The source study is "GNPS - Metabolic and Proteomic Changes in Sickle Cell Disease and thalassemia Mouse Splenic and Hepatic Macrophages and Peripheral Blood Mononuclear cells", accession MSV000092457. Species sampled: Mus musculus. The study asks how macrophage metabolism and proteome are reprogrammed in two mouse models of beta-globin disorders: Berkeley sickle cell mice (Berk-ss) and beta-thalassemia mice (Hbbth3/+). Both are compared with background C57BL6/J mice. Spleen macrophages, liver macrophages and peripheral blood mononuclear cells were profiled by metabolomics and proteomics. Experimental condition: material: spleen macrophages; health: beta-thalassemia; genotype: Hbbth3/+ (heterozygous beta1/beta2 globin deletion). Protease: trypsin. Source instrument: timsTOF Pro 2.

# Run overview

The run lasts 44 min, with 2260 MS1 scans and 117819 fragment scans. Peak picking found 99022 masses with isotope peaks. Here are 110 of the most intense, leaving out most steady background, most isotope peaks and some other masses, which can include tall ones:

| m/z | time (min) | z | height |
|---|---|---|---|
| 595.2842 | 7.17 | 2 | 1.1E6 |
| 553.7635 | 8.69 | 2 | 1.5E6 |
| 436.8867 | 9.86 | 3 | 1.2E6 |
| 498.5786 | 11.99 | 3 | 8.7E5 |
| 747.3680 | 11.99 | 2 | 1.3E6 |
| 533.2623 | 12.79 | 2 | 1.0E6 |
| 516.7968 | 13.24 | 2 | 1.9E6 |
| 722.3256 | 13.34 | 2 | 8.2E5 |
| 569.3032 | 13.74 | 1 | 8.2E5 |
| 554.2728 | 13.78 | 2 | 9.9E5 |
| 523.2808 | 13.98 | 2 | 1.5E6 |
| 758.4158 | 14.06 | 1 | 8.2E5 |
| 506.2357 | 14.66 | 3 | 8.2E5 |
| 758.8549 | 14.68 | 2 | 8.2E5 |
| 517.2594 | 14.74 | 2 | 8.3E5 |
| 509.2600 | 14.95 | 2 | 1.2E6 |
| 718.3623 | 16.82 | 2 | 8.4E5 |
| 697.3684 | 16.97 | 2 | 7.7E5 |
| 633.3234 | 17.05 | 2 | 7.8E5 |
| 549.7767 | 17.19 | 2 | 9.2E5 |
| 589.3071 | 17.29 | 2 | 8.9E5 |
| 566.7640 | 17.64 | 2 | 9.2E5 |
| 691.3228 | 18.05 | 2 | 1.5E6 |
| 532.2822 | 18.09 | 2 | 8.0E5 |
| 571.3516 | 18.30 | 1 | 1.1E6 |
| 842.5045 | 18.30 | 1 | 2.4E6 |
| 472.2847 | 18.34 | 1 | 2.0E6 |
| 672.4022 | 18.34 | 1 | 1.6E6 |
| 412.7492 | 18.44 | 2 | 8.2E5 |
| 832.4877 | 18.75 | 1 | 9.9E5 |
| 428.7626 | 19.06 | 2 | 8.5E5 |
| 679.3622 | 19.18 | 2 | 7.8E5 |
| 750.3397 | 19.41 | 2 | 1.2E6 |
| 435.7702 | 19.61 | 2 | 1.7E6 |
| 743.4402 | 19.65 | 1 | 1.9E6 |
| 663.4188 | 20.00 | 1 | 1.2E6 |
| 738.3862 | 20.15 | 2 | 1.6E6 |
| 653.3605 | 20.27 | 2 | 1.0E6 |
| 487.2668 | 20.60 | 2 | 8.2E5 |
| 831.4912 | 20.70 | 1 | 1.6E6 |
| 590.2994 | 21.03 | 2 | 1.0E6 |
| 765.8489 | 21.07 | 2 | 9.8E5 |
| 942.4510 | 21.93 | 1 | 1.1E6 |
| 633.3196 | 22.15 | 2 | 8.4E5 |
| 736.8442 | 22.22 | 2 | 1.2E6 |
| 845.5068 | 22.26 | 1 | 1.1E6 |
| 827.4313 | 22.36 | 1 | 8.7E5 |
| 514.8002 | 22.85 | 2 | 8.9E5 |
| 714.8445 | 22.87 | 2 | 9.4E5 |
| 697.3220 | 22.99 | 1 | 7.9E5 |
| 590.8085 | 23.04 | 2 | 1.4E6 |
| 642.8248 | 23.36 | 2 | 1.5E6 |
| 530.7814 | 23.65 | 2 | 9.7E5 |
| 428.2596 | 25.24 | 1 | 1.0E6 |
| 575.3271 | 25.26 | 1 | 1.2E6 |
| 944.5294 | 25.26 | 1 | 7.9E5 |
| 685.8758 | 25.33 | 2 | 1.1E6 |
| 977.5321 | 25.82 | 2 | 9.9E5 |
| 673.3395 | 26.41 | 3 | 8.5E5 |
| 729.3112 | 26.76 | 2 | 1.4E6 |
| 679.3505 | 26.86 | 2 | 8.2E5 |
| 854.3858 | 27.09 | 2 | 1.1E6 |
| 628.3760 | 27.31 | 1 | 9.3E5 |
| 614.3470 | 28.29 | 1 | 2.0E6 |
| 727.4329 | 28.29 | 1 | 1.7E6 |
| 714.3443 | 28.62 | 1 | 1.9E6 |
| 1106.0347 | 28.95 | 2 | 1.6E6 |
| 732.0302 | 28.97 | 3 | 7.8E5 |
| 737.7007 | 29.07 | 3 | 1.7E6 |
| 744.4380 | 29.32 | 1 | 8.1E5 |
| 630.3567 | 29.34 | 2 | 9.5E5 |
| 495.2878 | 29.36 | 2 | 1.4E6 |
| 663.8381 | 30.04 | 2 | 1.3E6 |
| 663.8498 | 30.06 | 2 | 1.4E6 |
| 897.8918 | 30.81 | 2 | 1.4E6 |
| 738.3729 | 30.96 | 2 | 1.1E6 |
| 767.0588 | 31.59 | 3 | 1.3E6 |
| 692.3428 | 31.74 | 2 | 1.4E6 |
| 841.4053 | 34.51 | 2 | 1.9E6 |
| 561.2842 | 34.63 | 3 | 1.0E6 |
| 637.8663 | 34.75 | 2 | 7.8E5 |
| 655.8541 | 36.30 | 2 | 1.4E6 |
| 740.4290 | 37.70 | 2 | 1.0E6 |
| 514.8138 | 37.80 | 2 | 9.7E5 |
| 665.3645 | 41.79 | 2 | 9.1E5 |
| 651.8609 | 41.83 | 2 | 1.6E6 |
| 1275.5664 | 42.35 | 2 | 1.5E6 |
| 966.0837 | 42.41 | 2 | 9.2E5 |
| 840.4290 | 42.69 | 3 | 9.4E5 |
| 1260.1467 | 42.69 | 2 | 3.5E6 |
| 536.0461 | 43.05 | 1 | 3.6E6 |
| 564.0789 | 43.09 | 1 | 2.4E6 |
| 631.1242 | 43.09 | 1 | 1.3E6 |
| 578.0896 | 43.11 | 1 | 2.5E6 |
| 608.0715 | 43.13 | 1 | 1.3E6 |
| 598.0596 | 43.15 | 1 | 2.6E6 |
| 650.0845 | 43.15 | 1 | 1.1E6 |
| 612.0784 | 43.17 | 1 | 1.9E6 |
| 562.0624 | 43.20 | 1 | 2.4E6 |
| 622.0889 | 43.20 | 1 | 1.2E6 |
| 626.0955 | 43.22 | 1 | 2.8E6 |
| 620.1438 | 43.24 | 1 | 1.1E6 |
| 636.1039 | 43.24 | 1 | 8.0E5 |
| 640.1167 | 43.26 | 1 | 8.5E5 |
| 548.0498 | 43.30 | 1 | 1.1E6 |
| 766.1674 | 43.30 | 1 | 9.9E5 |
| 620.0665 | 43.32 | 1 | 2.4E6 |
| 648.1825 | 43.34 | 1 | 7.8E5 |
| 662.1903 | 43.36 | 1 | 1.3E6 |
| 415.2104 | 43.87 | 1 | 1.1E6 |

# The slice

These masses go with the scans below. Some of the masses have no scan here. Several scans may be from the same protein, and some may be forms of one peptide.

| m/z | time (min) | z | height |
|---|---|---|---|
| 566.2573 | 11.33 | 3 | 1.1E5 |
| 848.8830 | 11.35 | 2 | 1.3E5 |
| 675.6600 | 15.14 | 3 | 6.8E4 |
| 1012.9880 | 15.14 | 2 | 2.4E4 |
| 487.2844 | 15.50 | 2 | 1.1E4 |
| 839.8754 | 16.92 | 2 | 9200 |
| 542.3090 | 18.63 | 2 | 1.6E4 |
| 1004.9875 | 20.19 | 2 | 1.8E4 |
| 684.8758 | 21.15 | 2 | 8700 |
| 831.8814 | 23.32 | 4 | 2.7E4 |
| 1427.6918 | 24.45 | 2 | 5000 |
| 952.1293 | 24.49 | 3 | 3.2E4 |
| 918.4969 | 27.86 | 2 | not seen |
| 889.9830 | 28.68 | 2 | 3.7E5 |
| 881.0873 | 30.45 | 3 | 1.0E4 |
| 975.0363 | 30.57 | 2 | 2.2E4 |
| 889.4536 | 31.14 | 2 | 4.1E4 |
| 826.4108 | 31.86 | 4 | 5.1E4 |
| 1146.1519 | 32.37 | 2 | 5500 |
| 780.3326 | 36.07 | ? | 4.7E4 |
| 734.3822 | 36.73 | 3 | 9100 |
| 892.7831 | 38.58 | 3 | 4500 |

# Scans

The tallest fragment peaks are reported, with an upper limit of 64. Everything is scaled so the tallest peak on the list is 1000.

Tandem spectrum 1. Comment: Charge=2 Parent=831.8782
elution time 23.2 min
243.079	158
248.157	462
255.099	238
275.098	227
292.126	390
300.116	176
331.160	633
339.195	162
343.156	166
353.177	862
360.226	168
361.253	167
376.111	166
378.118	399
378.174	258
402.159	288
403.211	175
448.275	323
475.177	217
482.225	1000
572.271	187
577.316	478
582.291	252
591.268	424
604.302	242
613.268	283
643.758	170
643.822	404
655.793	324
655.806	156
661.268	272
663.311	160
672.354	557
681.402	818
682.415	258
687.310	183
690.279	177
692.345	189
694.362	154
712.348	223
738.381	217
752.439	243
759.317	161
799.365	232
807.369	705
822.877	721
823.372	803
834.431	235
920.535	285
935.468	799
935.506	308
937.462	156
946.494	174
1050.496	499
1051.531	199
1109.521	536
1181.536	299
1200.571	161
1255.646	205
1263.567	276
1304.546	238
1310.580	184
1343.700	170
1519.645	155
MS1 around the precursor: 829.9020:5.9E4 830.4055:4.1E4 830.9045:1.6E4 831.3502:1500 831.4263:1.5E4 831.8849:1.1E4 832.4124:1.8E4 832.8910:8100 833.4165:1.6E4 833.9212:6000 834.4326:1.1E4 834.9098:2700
Peak identities: y2 +TK at 248.157, y4 +SL at 448.275, y5 +E at 577.316, y6 +D at 692.345, y7 +D at 807.369, y8 +K at 935.468, y9 +D at 1050.496, y10 +M at 1181.536, y10++ at 591.268, y11 +E at 1310.580, y11++ at 655.793, b3 +[Glu->pyro-Glu]-ELQ at 353.177, b4 +E at 482.225, b5 +M at 613.268, precursor-H2O++ at 822.877, precursor-NH3++ at 823.372
Rank 1: [Glu->pyro-Glu]-ELQEMDKDDESLTK
Conf.: moderate, 75%
Other possibilities: -
From: Rho GDP-dissociation inhibitor 2 (Arhgdib, Q61599), if the peptide is right

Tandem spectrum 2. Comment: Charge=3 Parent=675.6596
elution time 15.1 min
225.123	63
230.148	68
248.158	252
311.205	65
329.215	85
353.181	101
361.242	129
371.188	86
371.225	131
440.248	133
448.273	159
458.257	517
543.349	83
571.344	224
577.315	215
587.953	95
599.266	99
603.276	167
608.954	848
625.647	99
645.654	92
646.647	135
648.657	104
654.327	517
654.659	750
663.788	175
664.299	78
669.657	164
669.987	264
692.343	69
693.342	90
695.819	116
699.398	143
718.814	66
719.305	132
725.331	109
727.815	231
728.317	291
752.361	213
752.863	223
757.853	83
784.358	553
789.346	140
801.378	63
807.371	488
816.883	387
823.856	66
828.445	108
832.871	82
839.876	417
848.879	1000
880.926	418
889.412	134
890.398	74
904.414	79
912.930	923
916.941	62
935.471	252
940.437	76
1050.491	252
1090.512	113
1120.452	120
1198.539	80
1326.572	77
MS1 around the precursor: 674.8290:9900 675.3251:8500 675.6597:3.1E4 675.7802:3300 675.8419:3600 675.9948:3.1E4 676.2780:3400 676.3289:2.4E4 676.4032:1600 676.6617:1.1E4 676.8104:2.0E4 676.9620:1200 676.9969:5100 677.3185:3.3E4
Peak identities: y2 +TK at 248.158, y3 +L at 361.242, y4 +S at 448.273, y5 +E at 577.315, y6 +D at 692.343, y7 +D at 807.371, y8 +K at 935.471, y9 +D at 1050.491, y10++ +M[Oxidation] at 599.266, y11 +E at 1326.572, y11++ at 663.788, y12++ +Q at 727.815, y13++ +L at 784.358, y14++ +E at 848.879, y15++ +K at 912.930, y15+++ at 608.954, y16+++ +L at 646.647, b3 +SLK at 329.215, b4 +E at 458.257, b5 +L at 571.344, b6 +Q at 699.398, b7 +E at 828.445, b9 +M[Oxidation]D at 1090.512, b13++ at 789.346, b14++ +S at 832.871, b15++ +L at 889.412, y2-H2O at 230.148, y12-CH4SO++ at 695.819, y12-H2O++ at 718.814, y12-NH3++ at 719.305, y13-CH4SO++ at 752.361, y14-CH4SO++ at 816.883, y14-H2O++ at 839.876, y15-CH4SO++ at 880.926, y15-NH3++ at 904.414, b3-H2O at 311.205, b4-H2O at 440.248, b14-H2O++ at 823.856, a5 at 543.349, precursor-CH4SO+++ at 654.327, precursor-H2O+++ at 669.657, precursor-NH3+++ at 669.987, int LKE at 371.225, precursor-CH4SO+++ isotope at 654.659, y12++ isotope at 728.317, y13-CH4SO++ isotope at 752.863
Rank 1: SLKELQEM[Oxidation]DKDDESLTK
Conf.: very high, 99%
Other possibilities: -
From: Rho GDP-dissociation inhibitor 2 (Arhgdib, Q61599)

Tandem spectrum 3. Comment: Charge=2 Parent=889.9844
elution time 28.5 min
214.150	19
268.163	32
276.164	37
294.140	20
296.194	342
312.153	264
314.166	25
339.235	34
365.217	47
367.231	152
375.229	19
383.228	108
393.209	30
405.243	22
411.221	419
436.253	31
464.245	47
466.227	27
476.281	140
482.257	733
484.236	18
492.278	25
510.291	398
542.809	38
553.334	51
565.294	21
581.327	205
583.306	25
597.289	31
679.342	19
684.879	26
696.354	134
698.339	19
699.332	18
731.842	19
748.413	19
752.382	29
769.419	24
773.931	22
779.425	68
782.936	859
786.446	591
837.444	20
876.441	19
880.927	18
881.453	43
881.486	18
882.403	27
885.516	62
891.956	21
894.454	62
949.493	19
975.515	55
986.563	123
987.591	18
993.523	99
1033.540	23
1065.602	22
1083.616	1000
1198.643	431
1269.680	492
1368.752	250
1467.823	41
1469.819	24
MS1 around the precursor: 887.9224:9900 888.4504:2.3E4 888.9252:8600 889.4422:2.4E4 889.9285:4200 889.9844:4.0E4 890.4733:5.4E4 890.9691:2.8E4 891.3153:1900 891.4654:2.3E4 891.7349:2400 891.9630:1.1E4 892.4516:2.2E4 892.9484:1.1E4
Peak identities: y2 +TR at 276.164, y3 +V at 375.229, y4 +T at 476.281, y7 +PNV at 786.446, y8 +V at 885.516, y9 +T at 986.563, y10 +P at 1083.616, y11 +D at 1198.643, y12 +A at 1269.680, y13 +V at 1368.752, y13++ at 684.879, y14 +V at 1467.823, y15++ +P at 782.936, b3 +DVP at 312.153, b4 +V at 411.221, b5 +V at 510.291, b6 +A at 581.327, b7 +D at 696.354, b9 +PT at 894.454, b10 +V at 993.523, y7-NH3 at 769.419, y10-H2O at 1065.602, y15-H2O++ at 773.931, b3-H2O at 294.140, b4-H2O at 393.209, b5-H2O at 492.278, b9-H2O at 876.441, b10-H2O at 975.515, a4 at 383.228, a6 at 553.334, precursor-NH3++ at 881.486, int VPV at 296.194, int PVVA at 367.231, int PVVAD at 482.257
Rank 1: DVPVVADPTVPNVTVTR
Conf.: very high, 99%
Other possibilities: -
From: Rho GDP-dissociation inhibitor 2 (Arhgdib, Q61599)

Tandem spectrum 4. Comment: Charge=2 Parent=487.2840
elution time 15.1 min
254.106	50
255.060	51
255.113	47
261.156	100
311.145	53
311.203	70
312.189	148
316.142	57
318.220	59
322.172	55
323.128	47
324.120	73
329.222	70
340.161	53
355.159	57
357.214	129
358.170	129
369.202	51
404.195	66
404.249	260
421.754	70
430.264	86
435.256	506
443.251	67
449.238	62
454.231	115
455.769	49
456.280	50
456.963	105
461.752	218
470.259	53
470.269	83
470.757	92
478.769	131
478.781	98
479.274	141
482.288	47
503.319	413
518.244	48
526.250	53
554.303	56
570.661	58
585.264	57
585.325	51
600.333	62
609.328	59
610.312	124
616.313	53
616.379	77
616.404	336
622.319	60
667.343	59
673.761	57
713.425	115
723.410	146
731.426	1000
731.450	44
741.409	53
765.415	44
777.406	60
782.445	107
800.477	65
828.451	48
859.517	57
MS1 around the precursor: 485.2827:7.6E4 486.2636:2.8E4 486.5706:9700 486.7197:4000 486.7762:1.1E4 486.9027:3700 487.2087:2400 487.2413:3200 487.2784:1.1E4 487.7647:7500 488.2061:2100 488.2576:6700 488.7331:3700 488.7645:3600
Peak identities: y4 at 404.249, y5 +V at 503.319, y6 +I at 616.404, y7 +D at 731.426, y8 +K at 859.517, y8++ at 430.264, b3 +NKD at 358.170, y7-H2O++ at 357.214, y8-NH3++ at 421.754, b3-H2O at 340.161, b4-NH3 at 454.231, precursor-NH3++ at 478.769, int KDIV at 456.280, precursor-NH3++ isotope at 479.274
Rank 1: NKDIVSGLK
Conf.: very high, 99%
Other possibilities: -
From: Rho GDP-dissociation inhibitor 2 (Arhgdib, Q61599)

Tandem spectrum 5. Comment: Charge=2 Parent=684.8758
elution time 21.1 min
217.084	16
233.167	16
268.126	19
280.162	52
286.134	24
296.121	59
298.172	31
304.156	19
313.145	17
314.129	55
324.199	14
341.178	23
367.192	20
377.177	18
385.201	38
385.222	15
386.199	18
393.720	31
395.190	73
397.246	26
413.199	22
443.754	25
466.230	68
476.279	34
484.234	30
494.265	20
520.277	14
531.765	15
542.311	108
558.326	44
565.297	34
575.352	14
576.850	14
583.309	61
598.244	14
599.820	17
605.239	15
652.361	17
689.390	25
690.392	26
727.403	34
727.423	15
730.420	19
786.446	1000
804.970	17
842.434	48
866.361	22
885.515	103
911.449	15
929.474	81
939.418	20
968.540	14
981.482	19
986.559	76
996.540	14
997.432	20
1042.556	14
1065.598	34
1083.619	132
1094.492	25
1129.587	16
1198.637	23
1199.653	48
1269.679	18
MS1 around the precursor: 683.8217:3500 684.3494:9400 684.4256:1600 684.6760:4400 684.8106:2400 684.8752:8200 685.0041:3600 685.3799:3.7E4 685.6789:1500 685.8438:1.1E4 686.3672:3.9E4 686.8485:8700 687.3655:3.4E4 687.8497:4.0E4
Compared with scan 3, the neutral mass is about 410.22 Da lighter. The peaks in common include scan 3's y4, y7, y8, y9, y10, y11 and y12. Shifted by that mass: that scan's b7 to 286.134 (b3 here), b9 to 484.234 (b5 here), b10 to 583.309 (b6 here).
Peak identities: y4 at 476.279, y5 +V at 575.352, y6 +N at 689.390, y7 +P at 786.446, y7++ at 393.720, y8 +V at 885.515, y9 +T at 986.559, y10 +P at 1083.619, y10++ at 542.311, y11 +D at 1198.637, y11++ at 599.820, y12 +A at 1269.679, b3 +VAD at 286.134, b5 +PT at 484.234, b6 +V at 583.309, y5-NH3 at 558.326, y9-H2O at 968.540, y10-H2O at 1065.598, b3-H2O at 268.126, b5-H2O at 466.230, b6-H2O at 565.297, int PTV-H2O at 280.162, int PTV at 298.172, int DPTV at 413.199
Rank 1: VADPTVPNVTVTR
Conf.: very high, 99%
Other possibilities: -
From: Rho GDP-dissociation inhibitor 2 (Arhgdib, Q61599)

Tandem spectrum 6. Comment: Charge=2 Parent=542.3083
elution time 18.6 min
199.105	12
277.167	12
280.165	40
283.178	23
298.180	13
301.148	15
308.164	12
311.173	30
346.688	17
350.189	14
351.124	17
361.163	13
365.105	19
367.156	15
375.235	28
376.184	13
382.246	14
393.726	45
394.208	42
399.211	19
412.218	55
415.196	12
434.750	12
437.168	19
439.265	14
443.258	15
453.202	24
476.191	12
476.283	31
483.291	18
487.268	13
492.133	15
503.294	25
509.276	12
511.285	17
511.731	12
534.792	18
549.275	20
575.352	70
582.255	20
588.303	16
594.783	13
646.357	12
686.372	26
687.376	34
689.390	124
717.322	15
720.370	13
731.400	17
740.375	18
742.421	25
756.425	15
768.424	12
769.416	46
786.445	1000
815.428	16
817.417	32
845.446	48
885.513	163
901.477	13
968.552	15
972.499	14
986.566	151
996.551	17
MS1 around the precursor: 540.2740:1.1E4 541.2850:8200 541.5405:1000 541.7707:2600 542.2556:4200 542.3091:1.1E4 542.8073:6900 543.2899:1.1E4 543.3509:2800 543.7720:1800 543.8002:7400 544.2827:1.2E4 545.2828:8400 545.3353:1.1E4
Against scan 5, the neutral mass is about 285.13 Da lighter. Shared peaks include scan 5's y4, y5, y6, y7, y7++, y8 and y9. Shifted by that mass: that scan's b5 to 199.105 (b2 here), b6 to 298.180 (b3 here).
Peak identities: y3 +VTR at 375.235, y4 +T at 476.283, y5 +V at 575.352, y6 +N at 689.390, y7 +P at 786.445, y7++ at 393.726, y8 +V at 885.513, y8++ at 443.258, y9 +T at 986.566, b2 +PT at 199.105, b3 +V at 298.180, b5 +PN at 509.276, y7-H2O at 768.424, y7-NH3 at 769.416, y8-NH3++ at 434.750, y9-H2O at 968.552, b3-H2O at 280.165, int VPN at 311.173, int TVPN at 412.218, int PNVTV at 511.285
Rank 1: PTVPNVTVTR
Conf.: very high, 99%
Other possibilities: -
From: Rho GDP-dissociation inhibitor 2 (Arhgdib, Q61599)

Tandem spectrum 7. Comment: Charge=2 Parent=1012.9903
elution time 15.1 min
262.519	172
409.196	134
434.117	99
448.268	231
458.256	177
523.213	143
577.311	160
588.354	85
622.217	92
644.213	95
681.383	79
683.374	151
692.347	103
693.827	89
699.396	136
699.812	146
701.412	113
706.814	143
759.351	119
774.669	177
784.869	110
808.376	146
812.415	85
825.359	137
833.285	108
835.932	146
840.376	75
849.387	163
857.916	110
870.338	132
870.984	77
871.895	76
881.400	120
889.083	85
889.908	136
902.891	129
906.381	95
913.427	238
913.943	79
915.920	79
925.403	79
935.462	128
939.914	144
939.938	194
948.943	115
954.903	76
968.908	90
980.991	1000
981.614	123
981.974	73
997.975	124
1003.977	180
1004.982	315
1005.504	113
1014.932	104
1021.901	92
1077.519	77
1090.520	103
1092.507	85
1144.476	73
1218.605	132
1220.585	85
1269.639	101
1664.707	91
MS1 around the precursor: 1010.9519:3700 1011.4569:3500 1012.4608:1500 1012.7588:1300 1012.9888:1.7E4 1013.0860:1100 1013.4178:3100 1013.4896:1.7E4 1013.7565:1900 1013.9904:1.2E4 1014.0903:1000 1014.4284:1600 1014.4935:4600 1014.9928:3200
The same neutral mass as scan 2, at another charge and at about the same time. The peaks in common include that scan's b4, b6, b9, y4, y5, y6 and y8.
Peak identities: y4 at 448.268, y5 +E at 577.311, y6 +D at 692.347, y8 +KD at 935.462, b4 at 458.256, b6 +LQ at 699.396, b9 +EM[Oxidation]D at 1090.520, b10 +K at 1218.605, b14 at 1664.707, b16++ +LT at 939.938, y14-NH3++ at 840.376, b6-H2O at 681.383, precursor-H2O++ at 1003.977
Rank 1: SLKELQEM[Oxidation]DKDDESLTK
Conf.: very high, 99%
Other possibilities: -
From: Rho GDP-dissociation inhibitor 2 (Arhgdib, Q61599)

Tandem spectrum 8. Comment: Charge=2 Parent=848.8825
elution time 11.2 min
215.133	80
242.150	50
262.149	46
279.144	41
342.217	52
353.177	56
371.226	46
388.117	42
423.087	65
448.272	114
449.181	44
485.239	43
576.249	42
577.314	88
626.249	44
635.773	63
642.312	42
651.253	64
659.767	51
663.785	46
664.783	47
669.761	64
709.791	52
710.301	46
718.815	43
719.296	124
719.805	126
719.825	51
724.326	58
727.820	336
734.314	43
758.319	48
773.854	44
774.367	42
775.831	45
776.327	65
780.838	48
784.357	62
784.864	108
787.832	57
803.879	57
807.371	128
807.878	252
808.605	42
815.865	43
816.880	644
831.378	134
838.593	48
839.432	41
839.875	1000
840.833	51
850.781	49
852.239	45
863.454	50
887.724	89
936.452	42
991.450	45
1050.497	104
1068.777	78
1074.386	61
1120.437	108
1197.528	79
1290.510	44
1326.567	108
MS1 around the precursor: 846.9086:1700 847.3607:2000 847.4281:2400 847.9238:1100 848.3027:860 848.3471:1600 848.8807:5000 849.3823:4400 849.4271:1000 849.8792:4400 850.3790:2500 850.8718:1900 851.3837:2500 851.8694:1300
Against scan 2, this peptide measures about 328.21 Da lighter. Shared peaks include that scan's y4, y5, y7, y9, y11, y11++, y12++ and y13++.
Peak identities: y4 at 448.272, y5 +E at 577.314, y7 +DD at 807.371, y9 +DK at 1050.497, y10 +M[Oxidation] at 1197.528, y11 +E at 1326.567, y11++ at 663.785, y12++ +Q at 727.820, y13++ +L at 784.357, b9 at 1120.437, b13++ at 775.831, y12-H2O++ at 718.815, y12-NH3++ at 719.296, b3-H2O at 353.177, b11-H2O++ at 659.767, precursor-CH4SO++ at 816.880, precursor-H2O++ at 839.875, int LQ at 242.150, b13++ isotope at 776.327, y13++ isotope at 784.864
Rank 1: ELQEM[Oxidation]DKDDESLTK
Conf.: very high, 99%
Other possibilities: -
From: Rho GDP-dissociation inhibitor 2 (Arhgdib, Q61599)

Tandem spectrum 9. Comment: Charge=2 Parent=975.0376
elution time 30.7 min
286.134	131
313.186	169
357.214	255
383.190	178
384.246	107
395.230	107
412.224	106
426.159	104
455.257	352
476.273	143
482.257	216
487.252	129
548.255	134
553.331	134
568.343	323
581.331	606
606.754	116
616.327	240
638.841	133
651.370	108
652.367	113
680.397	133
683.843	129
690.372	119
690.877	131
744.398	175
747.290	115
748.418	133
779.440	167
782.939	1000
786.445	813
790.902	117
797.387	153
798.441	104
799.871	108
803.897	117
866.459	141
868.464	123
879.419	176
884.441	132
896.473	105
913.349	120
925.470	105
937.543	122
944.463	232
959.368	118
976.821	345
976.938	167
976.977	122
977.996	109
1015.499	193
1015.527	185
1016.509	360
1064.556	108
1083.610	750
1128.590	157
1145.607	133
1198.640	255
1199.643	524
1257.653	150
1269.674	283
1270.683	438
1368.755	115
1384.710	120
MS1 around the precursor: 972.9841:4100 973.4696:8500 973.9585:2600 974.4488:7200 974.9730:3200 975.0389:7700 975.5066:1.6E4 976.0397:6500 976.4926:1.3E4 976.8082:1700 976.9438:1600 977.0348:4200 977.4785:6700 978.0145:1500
Compared with scan 3, the neutral mass is about 170.11 Da heavier. Recurring here: scan 3's y4, y7, y10, y11, y12, y13 and y15++. Shifted by that mass: that scan's b3 to 482.257 (b5 here), b4 to 581.331 (b6 here), b5 to 680.397 (b7 here), b7 to 866.459 (b9 here), b9 to 1064.556 (b11 here).
Peak identities: y4 at 476.273, y7 +PNV at 786.445, y10 +PTV at 1083.610, y11 +D at 1198.640, y12 +A at 1269.674, y13 +V at 1368.755, y15++ +PV at 782.939, b5 at 482.257, b6 +V at 581.331, b7 +V at 680.397, b9 +AD at 866.459, b11 +PT at 1064.556, b12-H2O at 1145.607, a6 at 553.331, int VADP at 383.190, int PTVP at 395.230, y12 isotope at 1270.683
Rank 1: LGDVPVVADPTVPNVTVTR
Conf.: very high, 99%
Other possibilities: -
From: Rho GDP-dissociation inhibitor 2 (Arhgdib, Q61599)

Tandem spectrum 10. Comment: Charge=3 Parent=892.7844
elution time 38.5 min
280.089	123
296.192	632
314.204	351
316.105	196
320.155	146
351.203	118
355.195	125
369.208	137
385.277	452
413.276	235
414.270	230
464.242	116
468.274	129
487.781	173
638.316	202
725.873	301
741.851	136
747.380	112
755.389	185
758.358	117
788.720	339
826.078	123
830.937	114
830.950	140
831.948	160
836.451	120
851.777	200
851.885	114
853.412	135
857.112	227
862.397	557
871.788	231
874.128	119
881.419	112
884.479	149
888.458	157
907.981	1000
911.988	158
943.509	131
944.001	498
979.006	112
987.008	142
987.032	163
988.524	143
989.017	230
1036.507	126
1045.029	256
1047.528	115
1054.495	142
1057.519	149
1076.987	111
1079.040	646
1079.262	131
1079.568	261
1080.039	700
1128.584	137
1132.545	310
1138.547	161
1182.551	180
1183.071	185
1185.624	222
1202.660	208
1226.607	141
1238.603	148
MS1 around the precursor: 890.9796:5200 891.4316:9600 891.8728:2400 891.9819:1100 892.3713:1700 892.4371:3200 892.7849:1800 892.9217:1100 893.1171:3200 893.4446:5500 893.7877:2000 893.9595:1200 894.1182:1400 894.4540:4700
Peak identities: -
Rank 1: unknown

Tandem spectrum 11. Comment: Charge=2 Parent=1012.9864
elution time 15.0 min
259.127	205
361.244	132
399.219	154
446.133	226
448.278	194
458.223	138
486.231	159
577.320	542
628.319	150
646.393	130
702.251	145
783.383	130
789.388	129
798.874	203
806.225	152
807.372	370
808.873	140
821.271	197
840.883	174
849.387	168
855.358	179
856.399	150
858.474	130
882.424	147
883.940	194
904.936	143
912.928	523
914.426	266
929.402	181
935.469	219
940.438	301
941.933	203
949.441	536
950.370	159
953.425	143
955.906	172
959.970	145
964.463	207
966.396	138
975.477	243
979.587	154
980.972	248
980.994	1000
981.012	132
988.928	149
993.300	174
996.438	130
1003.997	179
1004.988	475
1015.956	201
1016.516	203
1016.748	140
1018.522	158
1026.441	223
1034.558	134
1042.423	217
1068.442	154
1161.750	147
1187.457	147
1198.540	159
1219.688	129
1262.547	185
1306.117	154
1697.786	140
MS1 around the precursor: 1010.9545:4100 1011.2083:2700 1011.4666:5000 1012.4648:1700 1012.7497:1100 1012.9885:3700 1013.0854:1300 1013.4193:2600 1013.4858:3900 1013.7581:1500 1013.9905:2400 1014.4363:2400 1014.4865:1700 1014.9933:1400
Same neutral mass as scan 2, in a different charge state and at about the same time. Recurring here: that scan's y3, y4, y5, y7, y8 and y15++.
Peak identities: y3 +LTK at 361.244, y4 +S at 448.278, y5 +E at 577.320, y7 +DD at 807.372, y8 +K at 935.469, y15++ at 912.928, b8 at 975.477, precursor-CH4SO++ at 980.994, precursor-H2O++ at 1003.997
Rank 1: SLKELQEM[Oxidation]DKDDESLTK
Conf.: high, 90%
Other possibilities: -
From: Rho GDP-dissociation inhibitor 2 (Arhgdib, Q61599)

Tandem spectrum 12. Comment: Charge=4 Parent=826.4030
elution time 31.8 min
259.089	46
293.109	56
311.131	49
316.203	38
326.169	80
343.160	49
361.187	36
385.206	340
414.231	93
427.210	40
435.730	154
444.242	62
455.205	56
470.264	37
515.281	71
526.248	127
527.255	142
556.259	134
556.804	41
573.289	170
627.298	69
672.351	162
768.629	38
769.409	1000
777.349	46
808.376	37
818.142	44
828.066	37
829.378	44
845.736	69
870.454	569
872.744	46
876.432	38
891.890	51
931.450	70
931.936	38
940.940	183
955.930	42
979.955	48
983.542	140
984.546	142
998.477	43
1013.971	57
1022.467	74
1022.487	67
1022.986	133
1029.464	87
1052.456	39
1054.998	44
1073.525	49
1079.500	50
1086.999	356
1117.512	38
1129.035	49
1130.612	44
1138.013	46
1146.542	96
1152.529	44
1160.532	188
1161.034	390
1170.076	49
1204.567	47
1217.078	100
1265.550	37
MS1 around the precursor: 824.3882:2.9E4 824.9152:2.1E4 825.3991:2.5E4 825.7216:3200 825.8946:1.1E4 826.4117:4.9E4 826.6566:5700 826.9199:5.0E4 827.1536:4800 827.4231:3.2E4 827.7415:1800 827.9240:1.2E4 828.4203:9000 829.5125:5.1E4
Peak identities: y4 at 444.242, y5 +E at 573.289, y6 +V at 672.351, y7 +P at 769.409, y7++ at 385.206, y8 +T at 870.454, y8++ at 435.730, y9 +L at 983.542, y10 +F at 1130.612, b4 at 414.231, b5 +T at 515.281, b16++ at 876.432, b17++ +E at 940.940, b18++ +Y at 1022.487, b19++ +E at 1086.999, b20++ +F at 1160.532, b21++ +L at 1217.078, y5-NH3 at 556.259, y10-H2O++ at 556.804, y20-NH3++ at 1161.034, b3-NH3 at 326.169, b17-H2O++ at 931.936, b18-NH3++ at 1013.971, int PVEEA at 526.248, y9 isotope at 984.546, b18++ isotope at 1022.986
Rank 1: VDKATFM[Oxidation]VGSYGPRPEEYEFLTPVEEAPK
Conf.: high, 90%
Other possibilities: -
From: Rho GDP-dissociation inhibitor 2 (Arhgdib, Q61599)

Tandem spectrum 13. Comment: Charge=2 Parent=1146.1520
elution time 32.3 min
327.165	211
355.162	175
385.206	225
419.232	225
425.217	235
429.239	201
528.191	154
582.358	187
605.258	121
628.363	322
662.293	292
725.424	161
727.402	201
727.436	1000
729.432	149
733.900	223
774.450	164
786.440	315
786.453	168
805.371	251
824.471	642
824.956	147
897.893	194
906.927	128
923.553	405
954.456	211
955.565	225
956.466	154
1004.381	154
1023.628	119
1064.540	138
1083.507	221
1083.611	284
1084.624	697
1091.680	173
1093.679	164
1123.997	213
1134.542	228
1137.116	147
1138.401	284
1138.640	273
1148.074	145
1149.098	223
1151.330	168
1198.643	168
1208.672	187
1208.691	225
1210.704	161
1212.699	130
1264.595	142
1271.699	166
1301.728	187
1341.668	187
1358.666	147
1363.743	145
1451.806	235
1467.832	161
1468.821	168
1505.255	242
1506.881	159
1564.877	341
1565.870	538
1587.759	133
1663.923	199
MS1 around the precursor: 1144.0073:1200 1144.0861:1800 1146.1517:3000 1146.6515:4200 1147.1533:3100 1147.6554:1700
Against scan 9, this peptide measures about 342.23 Da heavier. Recurring here: that scan's y7, y10 and y11. Moved by the same mass: that scan's b6 to 923.553 (b9 here), b9 to 1208.691 (b12 here).
Peak identities: y7 at 786.453, y10 +PTV at 1083.611, y11 +D at 1198.643, y14 +VVA at 1467.832, y15 +P at 1564.877, y16 +V at 1663.923, b6 at 628.363, b7 +V at 727.436, b9 +PV at 923.553, b11 +VA at 1093.679, b12 +D at 1208.691, int LGDV at 385.206, y15 isotope at 1565.870
Rank 1: KTLLGDVPVVADPTVPNVTVTR
Conf.: high, 90%
Other possibilities: -
From: Rho GDP-dissociation inhibitor 2 (Arhgdib, Q61599)

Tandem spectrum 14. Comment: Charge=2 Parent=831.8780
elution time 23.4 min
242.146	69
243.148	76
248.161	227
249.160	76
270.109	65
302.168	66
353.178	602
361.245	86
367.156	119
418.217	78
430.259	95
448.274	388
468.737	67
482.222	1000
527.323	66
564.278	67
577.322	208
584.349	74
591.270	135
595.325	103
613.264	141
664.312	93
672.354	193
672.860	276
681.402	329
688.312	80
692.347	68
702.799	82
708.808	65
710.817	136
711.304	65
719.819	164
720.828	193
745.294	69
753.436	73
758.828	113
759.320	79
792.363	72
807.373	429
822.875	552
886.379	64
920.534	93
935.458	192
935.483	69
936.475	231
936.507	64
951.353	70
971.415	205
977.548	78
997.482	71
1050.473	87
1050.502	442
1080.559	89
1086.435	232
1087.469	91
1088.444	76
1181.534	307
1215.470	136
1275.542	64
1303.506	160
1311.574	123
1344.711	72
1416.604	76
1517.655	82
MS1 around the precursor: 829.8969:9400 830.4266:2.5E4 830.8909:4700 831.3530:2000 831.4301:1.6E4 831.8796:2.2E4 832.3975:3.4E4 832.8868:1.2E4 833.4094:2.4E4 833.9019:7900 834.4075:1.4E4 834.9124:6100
Compared with scan 8, this peptide measures about 34.01 Da lighter. The peaks in common include that scan's y4, y5, y7 and y9. Moved by the same mass, divided by the ion's charge: scan 8's b9 to 1086.435, b13++ to 758.828.
Peak identities: y2 +TK at 248.161, y3 +L at 361.245, y4 +S at 448.274, y5 +E at 577.322, y6 +D at 692.347, y7 +D at 807.373, y8 +K at 935.458, y9 +D at 1050.502, y10 +M at 1181.534, y10++ at 591.270, y12++ +QE at 719.819, b3 +[Glu->pyro-Glu]-ELQ at 353.178, b4 +E at 482.222, b5 +M at 613.264, b8 +DKD at 971.415, b9 +D at 1086.435, b10 +E at 1215.470, b13++ +SLT at 758.828, y4-H2O at 430.259, y12-H2O++ at 710.817, y12-NH3++ at 711.304, precursor-H2O++ at 822.875, int SLT at 302.168
Rank 1: [Glu->pyro-Glu]-ELQEMDKDDESLTK
Conf.: moderate, 75%
Other possibilities: -
From: Rho GDP-dissociation inhibitor 2 (Arhgdib, Q61599), if the peptide is right

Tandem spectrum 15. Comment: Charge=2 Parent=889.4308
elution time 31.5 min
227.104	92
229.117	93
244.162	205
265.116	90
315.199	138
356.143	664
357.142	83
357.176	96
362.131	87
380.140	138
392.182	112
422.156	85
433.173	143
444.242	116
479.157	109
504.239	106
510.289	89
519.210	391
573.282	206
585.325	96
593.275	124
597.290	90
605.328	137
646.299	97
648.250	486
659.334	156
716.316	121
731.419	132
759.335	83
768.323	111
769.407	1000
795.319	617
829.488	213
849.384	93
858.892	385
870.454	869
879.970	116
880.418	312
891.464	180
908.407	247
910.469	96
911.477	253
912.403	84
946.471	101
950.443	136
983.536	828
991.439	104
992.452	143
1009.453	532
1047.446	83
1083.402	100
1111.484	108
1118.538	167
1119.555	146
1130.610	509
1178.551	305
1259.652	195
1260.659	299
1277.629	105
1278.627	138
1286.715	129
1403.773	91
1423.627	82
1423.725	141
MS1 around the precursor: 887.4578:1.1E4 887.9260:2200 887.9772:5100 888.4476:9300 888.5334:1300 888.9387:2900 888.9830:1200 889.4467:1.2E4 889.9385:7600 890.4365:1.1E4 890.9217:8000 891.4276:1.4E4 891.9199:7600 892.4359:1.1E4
Relative to scan 12, the neutral mass is about 1524.74 Da lighter. Shared peaks include scan 12's y4, y5, y7, y8, y9 and y10.
Peak identities: y2 +PK at 244.162, y3 +A at 315.199, y4 +E at 444.242, y5 +E at 573.282, y7 +PV at 769.407, y8 +T at 870.454, y9 +L at 983.536, y10 +F at 1130.610, y11 +E at 1259.652, b2 +PE at 227.104, b3 +E at 356.143, b4 +Y at 519.210, b5 +E at 648.250, b6 +F at 795.319, b7 +L at 908.407, b8 +T at 1009.453, b8-H2O at 991.439, precursor-H2O++ at 880.418, int VE at 229.117, int EEY at 422.156, y11 isotope at 1260.659
Rank 1: PEEYEFLTPVEEAPK
Conf.: very high, 99%
Other possibilities: -
From: Rho GDP-dissociation inhibitor 2 (Arhgdib, Q61599)

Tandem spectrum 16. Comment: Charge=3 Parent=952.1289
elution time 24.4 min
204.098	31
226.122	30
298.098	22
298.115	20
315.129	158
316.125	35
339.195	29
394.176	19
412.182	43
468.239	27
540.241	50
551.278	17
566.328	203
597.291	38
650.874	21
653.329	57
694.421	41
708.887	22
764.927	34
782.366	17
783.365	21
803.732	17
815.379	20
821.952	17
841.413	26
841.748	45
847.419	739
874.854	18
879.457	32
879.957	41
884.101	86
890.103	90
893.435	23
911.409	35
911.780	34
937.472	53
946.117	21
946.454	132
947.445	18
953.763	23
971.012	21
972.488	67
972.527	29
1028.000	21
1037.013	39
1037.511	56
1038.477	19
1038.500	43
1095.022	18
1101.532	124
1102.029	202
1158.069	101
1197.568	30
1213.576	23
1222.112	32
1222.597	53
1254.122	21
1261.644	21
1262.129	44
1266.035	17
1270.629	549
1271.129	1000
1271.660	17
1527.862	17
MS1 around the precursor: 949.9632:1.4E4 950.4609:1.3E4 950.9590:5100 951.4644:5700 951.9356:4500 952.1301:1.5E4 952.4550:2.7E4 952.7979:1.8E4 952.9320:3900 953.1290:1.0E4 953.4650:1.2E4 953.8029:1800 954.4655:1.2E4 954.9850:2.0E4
Peak identities: y5 at 566.328, y6 +K at 694.421, y13 at 1527.862, y14++ +D at 821.952, y15++ +D at 879.457, y17++ +AD at 972.488, y18++ +E at 1037.013, y19++ +E at 1101.532, y20++ +L at 1158.069, y21++ +Q at 1222.112, y22++ +P at 1270.629, y22+++ at 847.419, y23+++ +Q at 890.103, b3 +DAQ at 315.129, b4 +P at 412.182, b5 +Q at 540.241, b6 +L at 653.329, b7 +E at 782.366, b8 +E at 911.409, y18-H2O++ at 1028.000, y21-NH3++ at 1213.576, y22-NH3++ at 1262.129, b3-NH3 at 298.098, b4-H2O at 394.176, precursor-H2O+++ at 946.117, precursor-NH3+++ at 946.454, int PQLEE at 597.291, y15++ isotope at 879.957, y18++ isotope at 1037.511, y19++ isotope at 1102.029, y22++ isotope at 1271.129
Rank 1: DAQPQLEEADDDLDSKLNYKPPPQK
Conf.: high, 90%
Other possibilities: -
From: Rho GDP-dissociation inhibitor 2 (Arhgdib, Q61599)

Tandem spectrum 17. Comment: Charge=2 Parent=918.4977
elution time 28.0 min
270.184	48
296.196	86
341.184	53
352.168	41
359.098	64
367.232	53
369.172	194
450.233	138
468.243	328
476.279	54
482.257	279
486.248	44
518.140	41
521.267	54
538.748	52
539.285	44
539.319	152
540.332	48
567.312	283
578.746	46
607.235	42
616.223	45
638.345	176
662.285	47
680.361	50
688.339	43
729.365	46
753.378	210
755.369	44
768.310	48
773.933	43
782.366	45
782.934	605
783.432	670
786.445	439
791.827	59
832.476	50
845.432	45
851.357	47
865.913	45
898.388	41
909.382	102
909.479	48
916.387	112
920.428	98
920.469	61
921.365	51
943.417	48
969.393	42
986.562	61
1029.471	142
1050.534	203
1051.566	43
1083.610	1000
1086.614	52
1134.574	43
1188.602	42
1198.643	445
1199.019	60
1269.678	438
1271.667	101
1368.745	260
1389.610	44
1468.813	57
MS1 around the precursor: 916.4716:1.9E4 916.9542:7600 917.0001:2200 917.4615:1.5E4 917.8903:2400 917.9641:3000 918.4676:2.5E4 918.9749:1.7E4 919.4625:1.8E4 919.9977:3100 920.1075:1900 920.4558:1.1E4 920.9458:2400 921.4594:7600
Against scan 3, the neutral mass is about 57.03 Da heavier. Shared peaks include scan 3's y4, y7, y9, y10, y11, y12, y13 and y15++. Moved by the same mass: that scan's b3 to 369.172 (b4 here), b4 to 468.243 (b5 here), b5 to 567.312 (b6 here), b6 to 638.345 (b7 here), b7 to 753.378 (b8 here).
Peak identities: y4 at 476.279, y7 +PNV at 786.445, y9 +TV at 986.562, y10 +P at 1083.610, y11 +D at 1198.643, y12 +A at 1269.678, y13 +V at 1368.745, y15++ +PV at 782.934, y16++ +V at 832.476, b4 at 369.172, b5 +V at 468.243, b6 +V at 567.312, b7 +A at 638.345, b8 +D at 753.378, b11 +PTV at 1050.534, y15-H2O++ at 773.933, b5-H2O at 450.233, a6 at 539.319, precursor-H2O++ at 909.479, int VPV at 296.196, int PVVA at 367.232, int PVVAD at 482.257, y15++ isotope at 783.432
Rank 1: GDVPVVADPTVPNVTVTR
Conf.: very high, 99%
Other possibilities: -
From: Rho GDP-dissociation inhibitor 2 (Arhgdib, Q61599)

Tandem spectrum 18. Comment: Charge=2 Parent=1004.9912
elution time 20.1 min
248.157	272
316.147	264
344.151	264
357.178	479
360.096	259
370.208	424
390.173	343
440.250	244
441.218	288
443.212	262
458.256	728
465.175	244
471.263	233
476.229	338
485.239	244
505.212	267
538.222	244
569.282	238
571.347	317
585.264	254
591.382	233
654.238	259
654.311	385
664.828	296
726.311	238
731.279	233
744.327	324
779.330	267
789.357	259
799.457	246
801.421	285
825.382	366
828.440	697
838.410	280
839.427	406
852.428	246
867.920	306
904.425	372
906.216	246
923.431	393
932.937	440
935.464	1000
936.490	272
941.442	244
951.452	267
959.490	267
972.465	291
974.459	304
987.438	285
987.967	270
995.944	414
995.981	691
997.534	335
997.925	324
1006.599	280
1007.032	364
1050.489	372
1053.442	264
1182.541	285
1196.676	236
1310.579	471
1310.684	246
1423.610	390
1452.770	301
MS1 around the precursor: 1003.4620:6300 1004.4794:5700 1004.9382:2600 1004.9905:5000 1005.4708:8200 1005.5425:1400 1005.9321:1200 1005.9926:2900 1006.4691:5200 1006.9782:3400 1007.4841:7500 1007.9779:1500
Relative to scan 2, this peptide measures about 15.99 Da lighter. Shared peaks include scan 2's b4, b5, b7, y2, y8 and y9. Shifted by that mass: that scan's y11 to 1310.579.
Peak identities: y2 +TK at 248.157, y8 at 935.464, y9 +D at 1050.489, y11 +EM at 1310.579, b4 at 458.256, b5 +L at 571.347, b7 +QE at 828.440, b8 +M at 959.490, y7-H2O at 789.357, b4-H2O at 440.250, b16-NH3++ at 923.431, precursor-H2O++ at 995.981
Rank 1: SLKELQEMDKDDESLTK
Conf.: high, 90%
Other possibilities: -
From: Rho GDP-dissociation inhibitor 2 (Arhgdib, Q61599)

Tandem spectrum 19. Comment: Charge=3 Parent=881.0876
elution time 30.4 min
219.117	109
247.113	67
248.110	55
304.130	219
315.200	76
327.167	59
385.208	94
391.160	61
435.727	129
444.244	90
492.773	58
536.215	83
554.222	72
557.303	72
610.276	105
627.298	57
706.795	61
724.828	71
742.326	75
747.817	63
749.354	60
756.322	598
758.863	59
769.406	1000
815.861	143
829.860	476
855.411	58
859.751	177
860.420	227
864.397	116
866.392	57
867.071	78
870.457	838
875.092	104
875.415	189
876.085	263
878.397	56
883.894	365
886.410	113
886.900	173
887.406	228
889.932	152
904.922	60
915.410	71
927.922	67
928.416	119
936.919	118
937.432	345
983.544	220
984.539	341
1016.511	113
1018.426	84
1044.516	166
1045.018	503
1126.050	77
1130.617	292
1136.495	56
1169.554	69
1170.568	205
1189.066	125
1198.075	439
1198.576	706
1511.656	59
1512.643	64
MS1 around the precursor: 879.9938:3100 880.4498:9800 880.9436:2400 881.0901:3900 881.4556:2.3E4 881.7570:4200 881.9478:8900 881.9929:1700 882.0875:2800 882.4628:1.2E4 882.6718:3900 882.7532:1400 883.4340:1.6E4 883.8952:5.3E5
Relative to scan 12, the neutral mass is about 661.34 Da lighter. The peaks in common include that scan's y4, y7, y7++, y8, y8++, y9 and y10. Moved by the same mass, divided by the ion's charge: scan 12's b17++ to 610.276 (b11++ here), b19++ to 756.322 (b13++ here), b20++ to 829.860 (b14++ here), b21++ to 886.410 (b15++ here).
Peak identities: y3 +APK at 315.200, y4 +E at 444.244, y7 +PVE at 769.406, y7++ at 385.208, y8 +T at 870.457, y8++ at 435.727, y9 +L at 983.544, y10 +F at 1130.617, y18++ at 1044.516, y19++ +Y at 1126.050, y20++ +S at 1169.554, y21++ +G at 1198.075, b2 +M[Oxidation]V at 247.113, b3 +G at 304.130, b4 +S at 391.160, b5 +Y at 554.222, b8 +GPR at 864.397, b11++ +PEE at 610.276, b13 +YE at 1511.656, b13++ at 756.322, b14++ +F at 829.860, b15++ +L at 886.410, b16++ +T at 936.919, y10-NH3++ at 557.303, y21-H2O++ at 1189.066, b4-CH4SO at 327.167, b5-H2O at 536.215, b13-NH3++ at 747.817, b16-H2O++ at 927.922, b16-NH3++ at 928.416, a2 at 219.117, precursor-CH4SO+++ at 859.751, precursor-H2O+++ at 875.092, precursor-NH3+++ at 875.415, y21++ isotope at 1198.576
Rank 1: M[Oxidation]VGSYGPRPEEYEFLTPVEEAPK
Conf.: very high, 99%
Other possibilities: -
From: Rho GDP-dissociation inhibitor 2 (Arhgdib, Q61599)

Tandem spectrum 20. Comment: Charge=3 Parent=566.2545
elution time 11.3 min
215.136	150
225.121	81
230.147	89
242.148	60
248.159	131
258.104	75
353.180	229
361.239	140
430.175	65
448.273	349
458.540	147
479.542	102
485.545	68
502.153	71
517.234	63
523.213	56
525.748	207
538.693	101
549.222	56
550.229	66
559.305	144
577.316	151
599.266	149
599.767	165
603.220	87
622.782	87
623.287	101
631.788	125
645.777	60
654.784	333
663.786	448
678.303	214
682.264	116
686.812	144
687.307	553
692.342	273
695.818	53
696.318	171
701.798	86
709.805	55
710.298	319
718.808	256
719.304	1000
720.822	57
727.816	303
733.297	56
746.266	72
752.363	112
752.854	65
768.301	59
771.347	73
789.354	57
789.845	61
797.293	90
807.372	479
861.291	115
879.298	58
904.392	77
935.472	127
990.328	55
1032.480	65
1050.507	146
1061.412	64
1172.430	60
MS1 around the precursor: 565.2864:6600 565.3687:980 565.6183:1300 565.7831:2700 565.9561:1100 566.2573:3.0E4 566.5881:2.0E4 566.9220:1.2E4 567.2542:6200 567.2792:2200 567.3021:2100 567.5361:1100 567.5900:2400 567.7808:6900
The same neutral mass as scan 8, at another charge and at about the same time. The peaks in common include that scan's y4, y5, y7, y11++ and y12++.
Peak identities: y2 +TK at 248.159, y3 +L at 361.239, y4 +S at 448.273, y5 +E at 577.316, y6 +D at 692.342, y7 +D at 807.372, y8 +K at 935.472, y9++ +D at 525.748, y10++ +M[Oxidation] at 599.266, y11++ +E at 663.786, y12++ +Q at 727.816, y12+++ at 485.545, y2-H2O at 230.147, y5-H2O at 559.305, y7-H2O at 789.354, y9-H2O at 1032.480, y9-NH3++ at 517.234, y11-CH4SO++ at 631.788, y11-H2O++ at 654.784, y12-CH4SO++ at 695.818, y12-H2O++ at 718.808, y12-NH3++ at 719.304, b2-H2O at 225.121, b3-H2O at 353.180, a2 at 215.136, int LQ at 242.148, y10++ isotope at 599.767
Rank 1: ELQEM[Oxidation]DKDDESLTK
Conf.: very high, 99%
Other possibilities: -
From: Rho GDP-dissociation inhibitor 2 (Arhgdib, Q61599)

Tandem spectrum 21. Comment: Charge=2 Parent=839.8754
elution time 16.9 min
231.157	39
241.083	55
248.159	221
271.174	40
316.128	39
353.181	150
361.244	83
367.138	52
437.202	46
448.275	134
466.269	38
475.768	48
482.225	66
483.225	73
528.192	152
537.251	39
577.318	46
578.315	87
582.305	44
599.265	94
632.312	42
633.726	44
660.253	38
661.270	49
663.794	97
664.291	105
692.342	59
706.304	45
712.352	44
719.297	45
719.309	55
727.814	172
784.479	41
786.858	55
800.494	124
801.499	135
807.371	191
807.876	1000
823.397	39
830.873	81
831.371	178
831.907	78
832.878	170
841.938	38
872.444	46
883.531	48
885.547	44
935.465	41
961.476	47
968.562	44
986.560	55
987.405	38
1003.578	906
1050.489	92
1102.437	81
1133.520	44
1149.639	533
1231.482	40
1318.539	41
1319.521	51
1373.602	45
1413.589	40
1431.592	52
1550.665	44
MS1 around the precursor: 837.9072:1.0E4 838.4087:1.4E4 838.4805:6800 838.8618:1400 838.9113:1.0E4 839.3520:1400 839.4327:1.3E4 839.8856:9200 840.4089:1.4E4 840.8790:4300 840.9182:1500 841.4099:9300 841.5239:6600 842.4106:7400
Compared with scan 20, the neutral mass is about 18.01 Da lighter. Recurring here: scan 20's y4, y5, y6, y7, y8, y10++, y11++ and y12++.
Peak identities: y2 +TK at 248.159, y3 +L at 361.244, y4 +S at 448.275, y5 +E at 577.318, y6 +D at 692.342, y7 +D at 807.371, y8 +K at 935.465, y9 +D at 1050.489, y10++ +M[Oxidation] at 599.265, y11++ +E at 663.794, y12++ +Q at 727.814, b3 +[Glu->pyro-Glu]-ELQ at 353.181, b4 +E at 482.225, b8 at 987.405, b9 +D at 1102.437, b10 +E at 1231.482, b12 +SL at 1431.592, y12-NH3++ at 719.309, y13-NH3 at 1550.665, b12-H2O at 1413.589, precursor-CH4SO++ at 807.876, precursor-H2O++ at 830.873, precursor-NH3++ at 831.371, y11++ isotope at 664.291
Rank 1: [Glu->pyro-Glu]-ELQEM[Oxidation]DKDDESLTK
Conf.: moderate, 75%
Other possibilities: -
From: Rho GDP-dissociation inhibitor 2 (Arhgdib, Q61599), if the peptide is right

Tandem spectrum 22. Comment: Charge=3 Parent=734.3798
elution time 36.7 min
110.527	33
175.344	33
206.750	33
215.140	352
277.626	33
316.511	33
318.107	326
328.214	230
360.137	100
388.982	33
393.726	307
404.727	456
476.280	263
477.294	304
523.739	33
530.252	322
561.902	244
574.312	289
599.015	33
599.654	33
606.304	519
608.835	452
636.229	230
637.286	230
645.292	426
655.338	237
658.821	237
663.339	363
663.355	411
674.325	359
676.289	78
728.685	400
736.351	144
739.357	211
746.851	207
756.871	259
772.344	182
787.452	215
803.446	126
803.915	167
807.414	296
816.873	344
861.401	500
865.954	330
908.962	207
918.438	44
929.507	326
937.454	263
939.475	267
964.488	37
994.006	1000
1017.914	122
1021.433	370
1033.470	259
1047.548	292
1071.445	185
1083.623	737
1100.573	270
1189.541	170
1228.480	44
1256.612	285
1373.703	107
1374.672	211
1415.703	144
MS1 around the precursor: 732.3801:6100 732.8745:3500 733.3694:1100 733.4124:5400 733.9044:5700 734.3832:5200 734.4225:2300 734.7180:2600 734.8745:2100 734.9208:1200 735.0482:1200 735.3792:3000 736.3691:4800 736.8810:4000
Peak identities: -
Rank 1: none found

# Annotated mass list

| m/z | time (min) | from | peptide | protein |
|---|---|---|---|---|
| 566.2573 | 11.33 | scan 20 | ELQEM[Oxidation]DKDDESLTK | Arhgdib |
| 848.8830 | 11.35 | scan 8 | ELQEM[Oxidation]DKDDESLTK | Arhgdib |
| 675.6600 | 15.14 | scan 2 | SLKELQEM[Oxidation]DKDDESLTK | Arhgdib |
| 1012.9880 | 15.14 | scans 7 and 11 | SLKELQEM[Oxidation]DKDDESLTK | Arhgdib |
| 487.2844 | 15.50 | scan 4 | NKDIVSGLK | Arhgdib |
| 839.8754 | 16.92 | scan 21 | [Glu->pyro-Glu]-ELQEM[Oxidation]DKDDESLTK (uncertain) | Arhgdib, if the peptide is right |
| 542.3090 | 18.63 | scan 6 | PTVPNVTVTR | Arhgdib |
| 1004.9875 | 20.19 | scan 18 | SLKELQEMDKDDESLTK | Arhgdib |
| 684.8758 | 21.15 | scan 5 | VADPTVPNVTVTR | Arhgdib |
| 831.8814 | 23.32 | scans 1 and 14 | [Glu->pyro-Glu]-ELQEMDKDDESLTK (uncertain) | Arhgdib, if the peptide is right |
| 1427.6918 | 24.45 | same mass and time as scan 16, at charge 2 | DAQPQLEEADDDLDSKLNYKPPPQK | Arhgdib |
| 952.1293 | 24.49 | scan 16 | DAQPQLEEADDDLDSKLNYKPPPQK | Arhgdib |
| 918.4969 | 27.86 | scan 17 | GDVPVVADPTVPNVTVTR | Arhgdib |
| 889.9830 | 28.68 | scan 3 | DVPVVADPTVPNVTVTR | Arhgdib |
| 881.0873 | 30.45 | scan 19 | M[Oxidation]VGSYGPRPEEYEFLTPVEEAPK | Arhgdib |
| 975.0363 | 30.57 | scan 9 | LGDVPVVADPTVPNVTVTR | Arhgdib |
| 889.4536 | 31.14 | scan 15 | PEEYEFLTPVEEAPK | Arhgdib |
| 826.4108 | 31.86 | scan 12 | VDKATFM[Oxidation]VGSYGPRPEEYEFLTPVEEAPK | Arhgdib |
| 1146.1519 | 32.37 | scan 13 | KTLLGDVPVVADPTVPNVTVTR | Arhgdib |
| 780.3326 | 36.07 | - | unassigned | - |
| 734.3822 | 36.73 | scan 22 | unassigned | - |
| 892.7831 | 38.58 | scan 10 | unassigned | - |

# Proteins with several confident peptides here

- Scans 2, 3, 4, 5, 6, 7, 8, 9, 11, 12, 13, 15, 16, 17, 18, 19 and 20: 13 peptides of Rho GDP-dissociation inhibitor 2 (Arhgdib, Q61599). These scans cover residues 5-46, 49-70, 115-123 and 135-163 of its 200 residues. Scans 1, 14 and 21 may belong here too.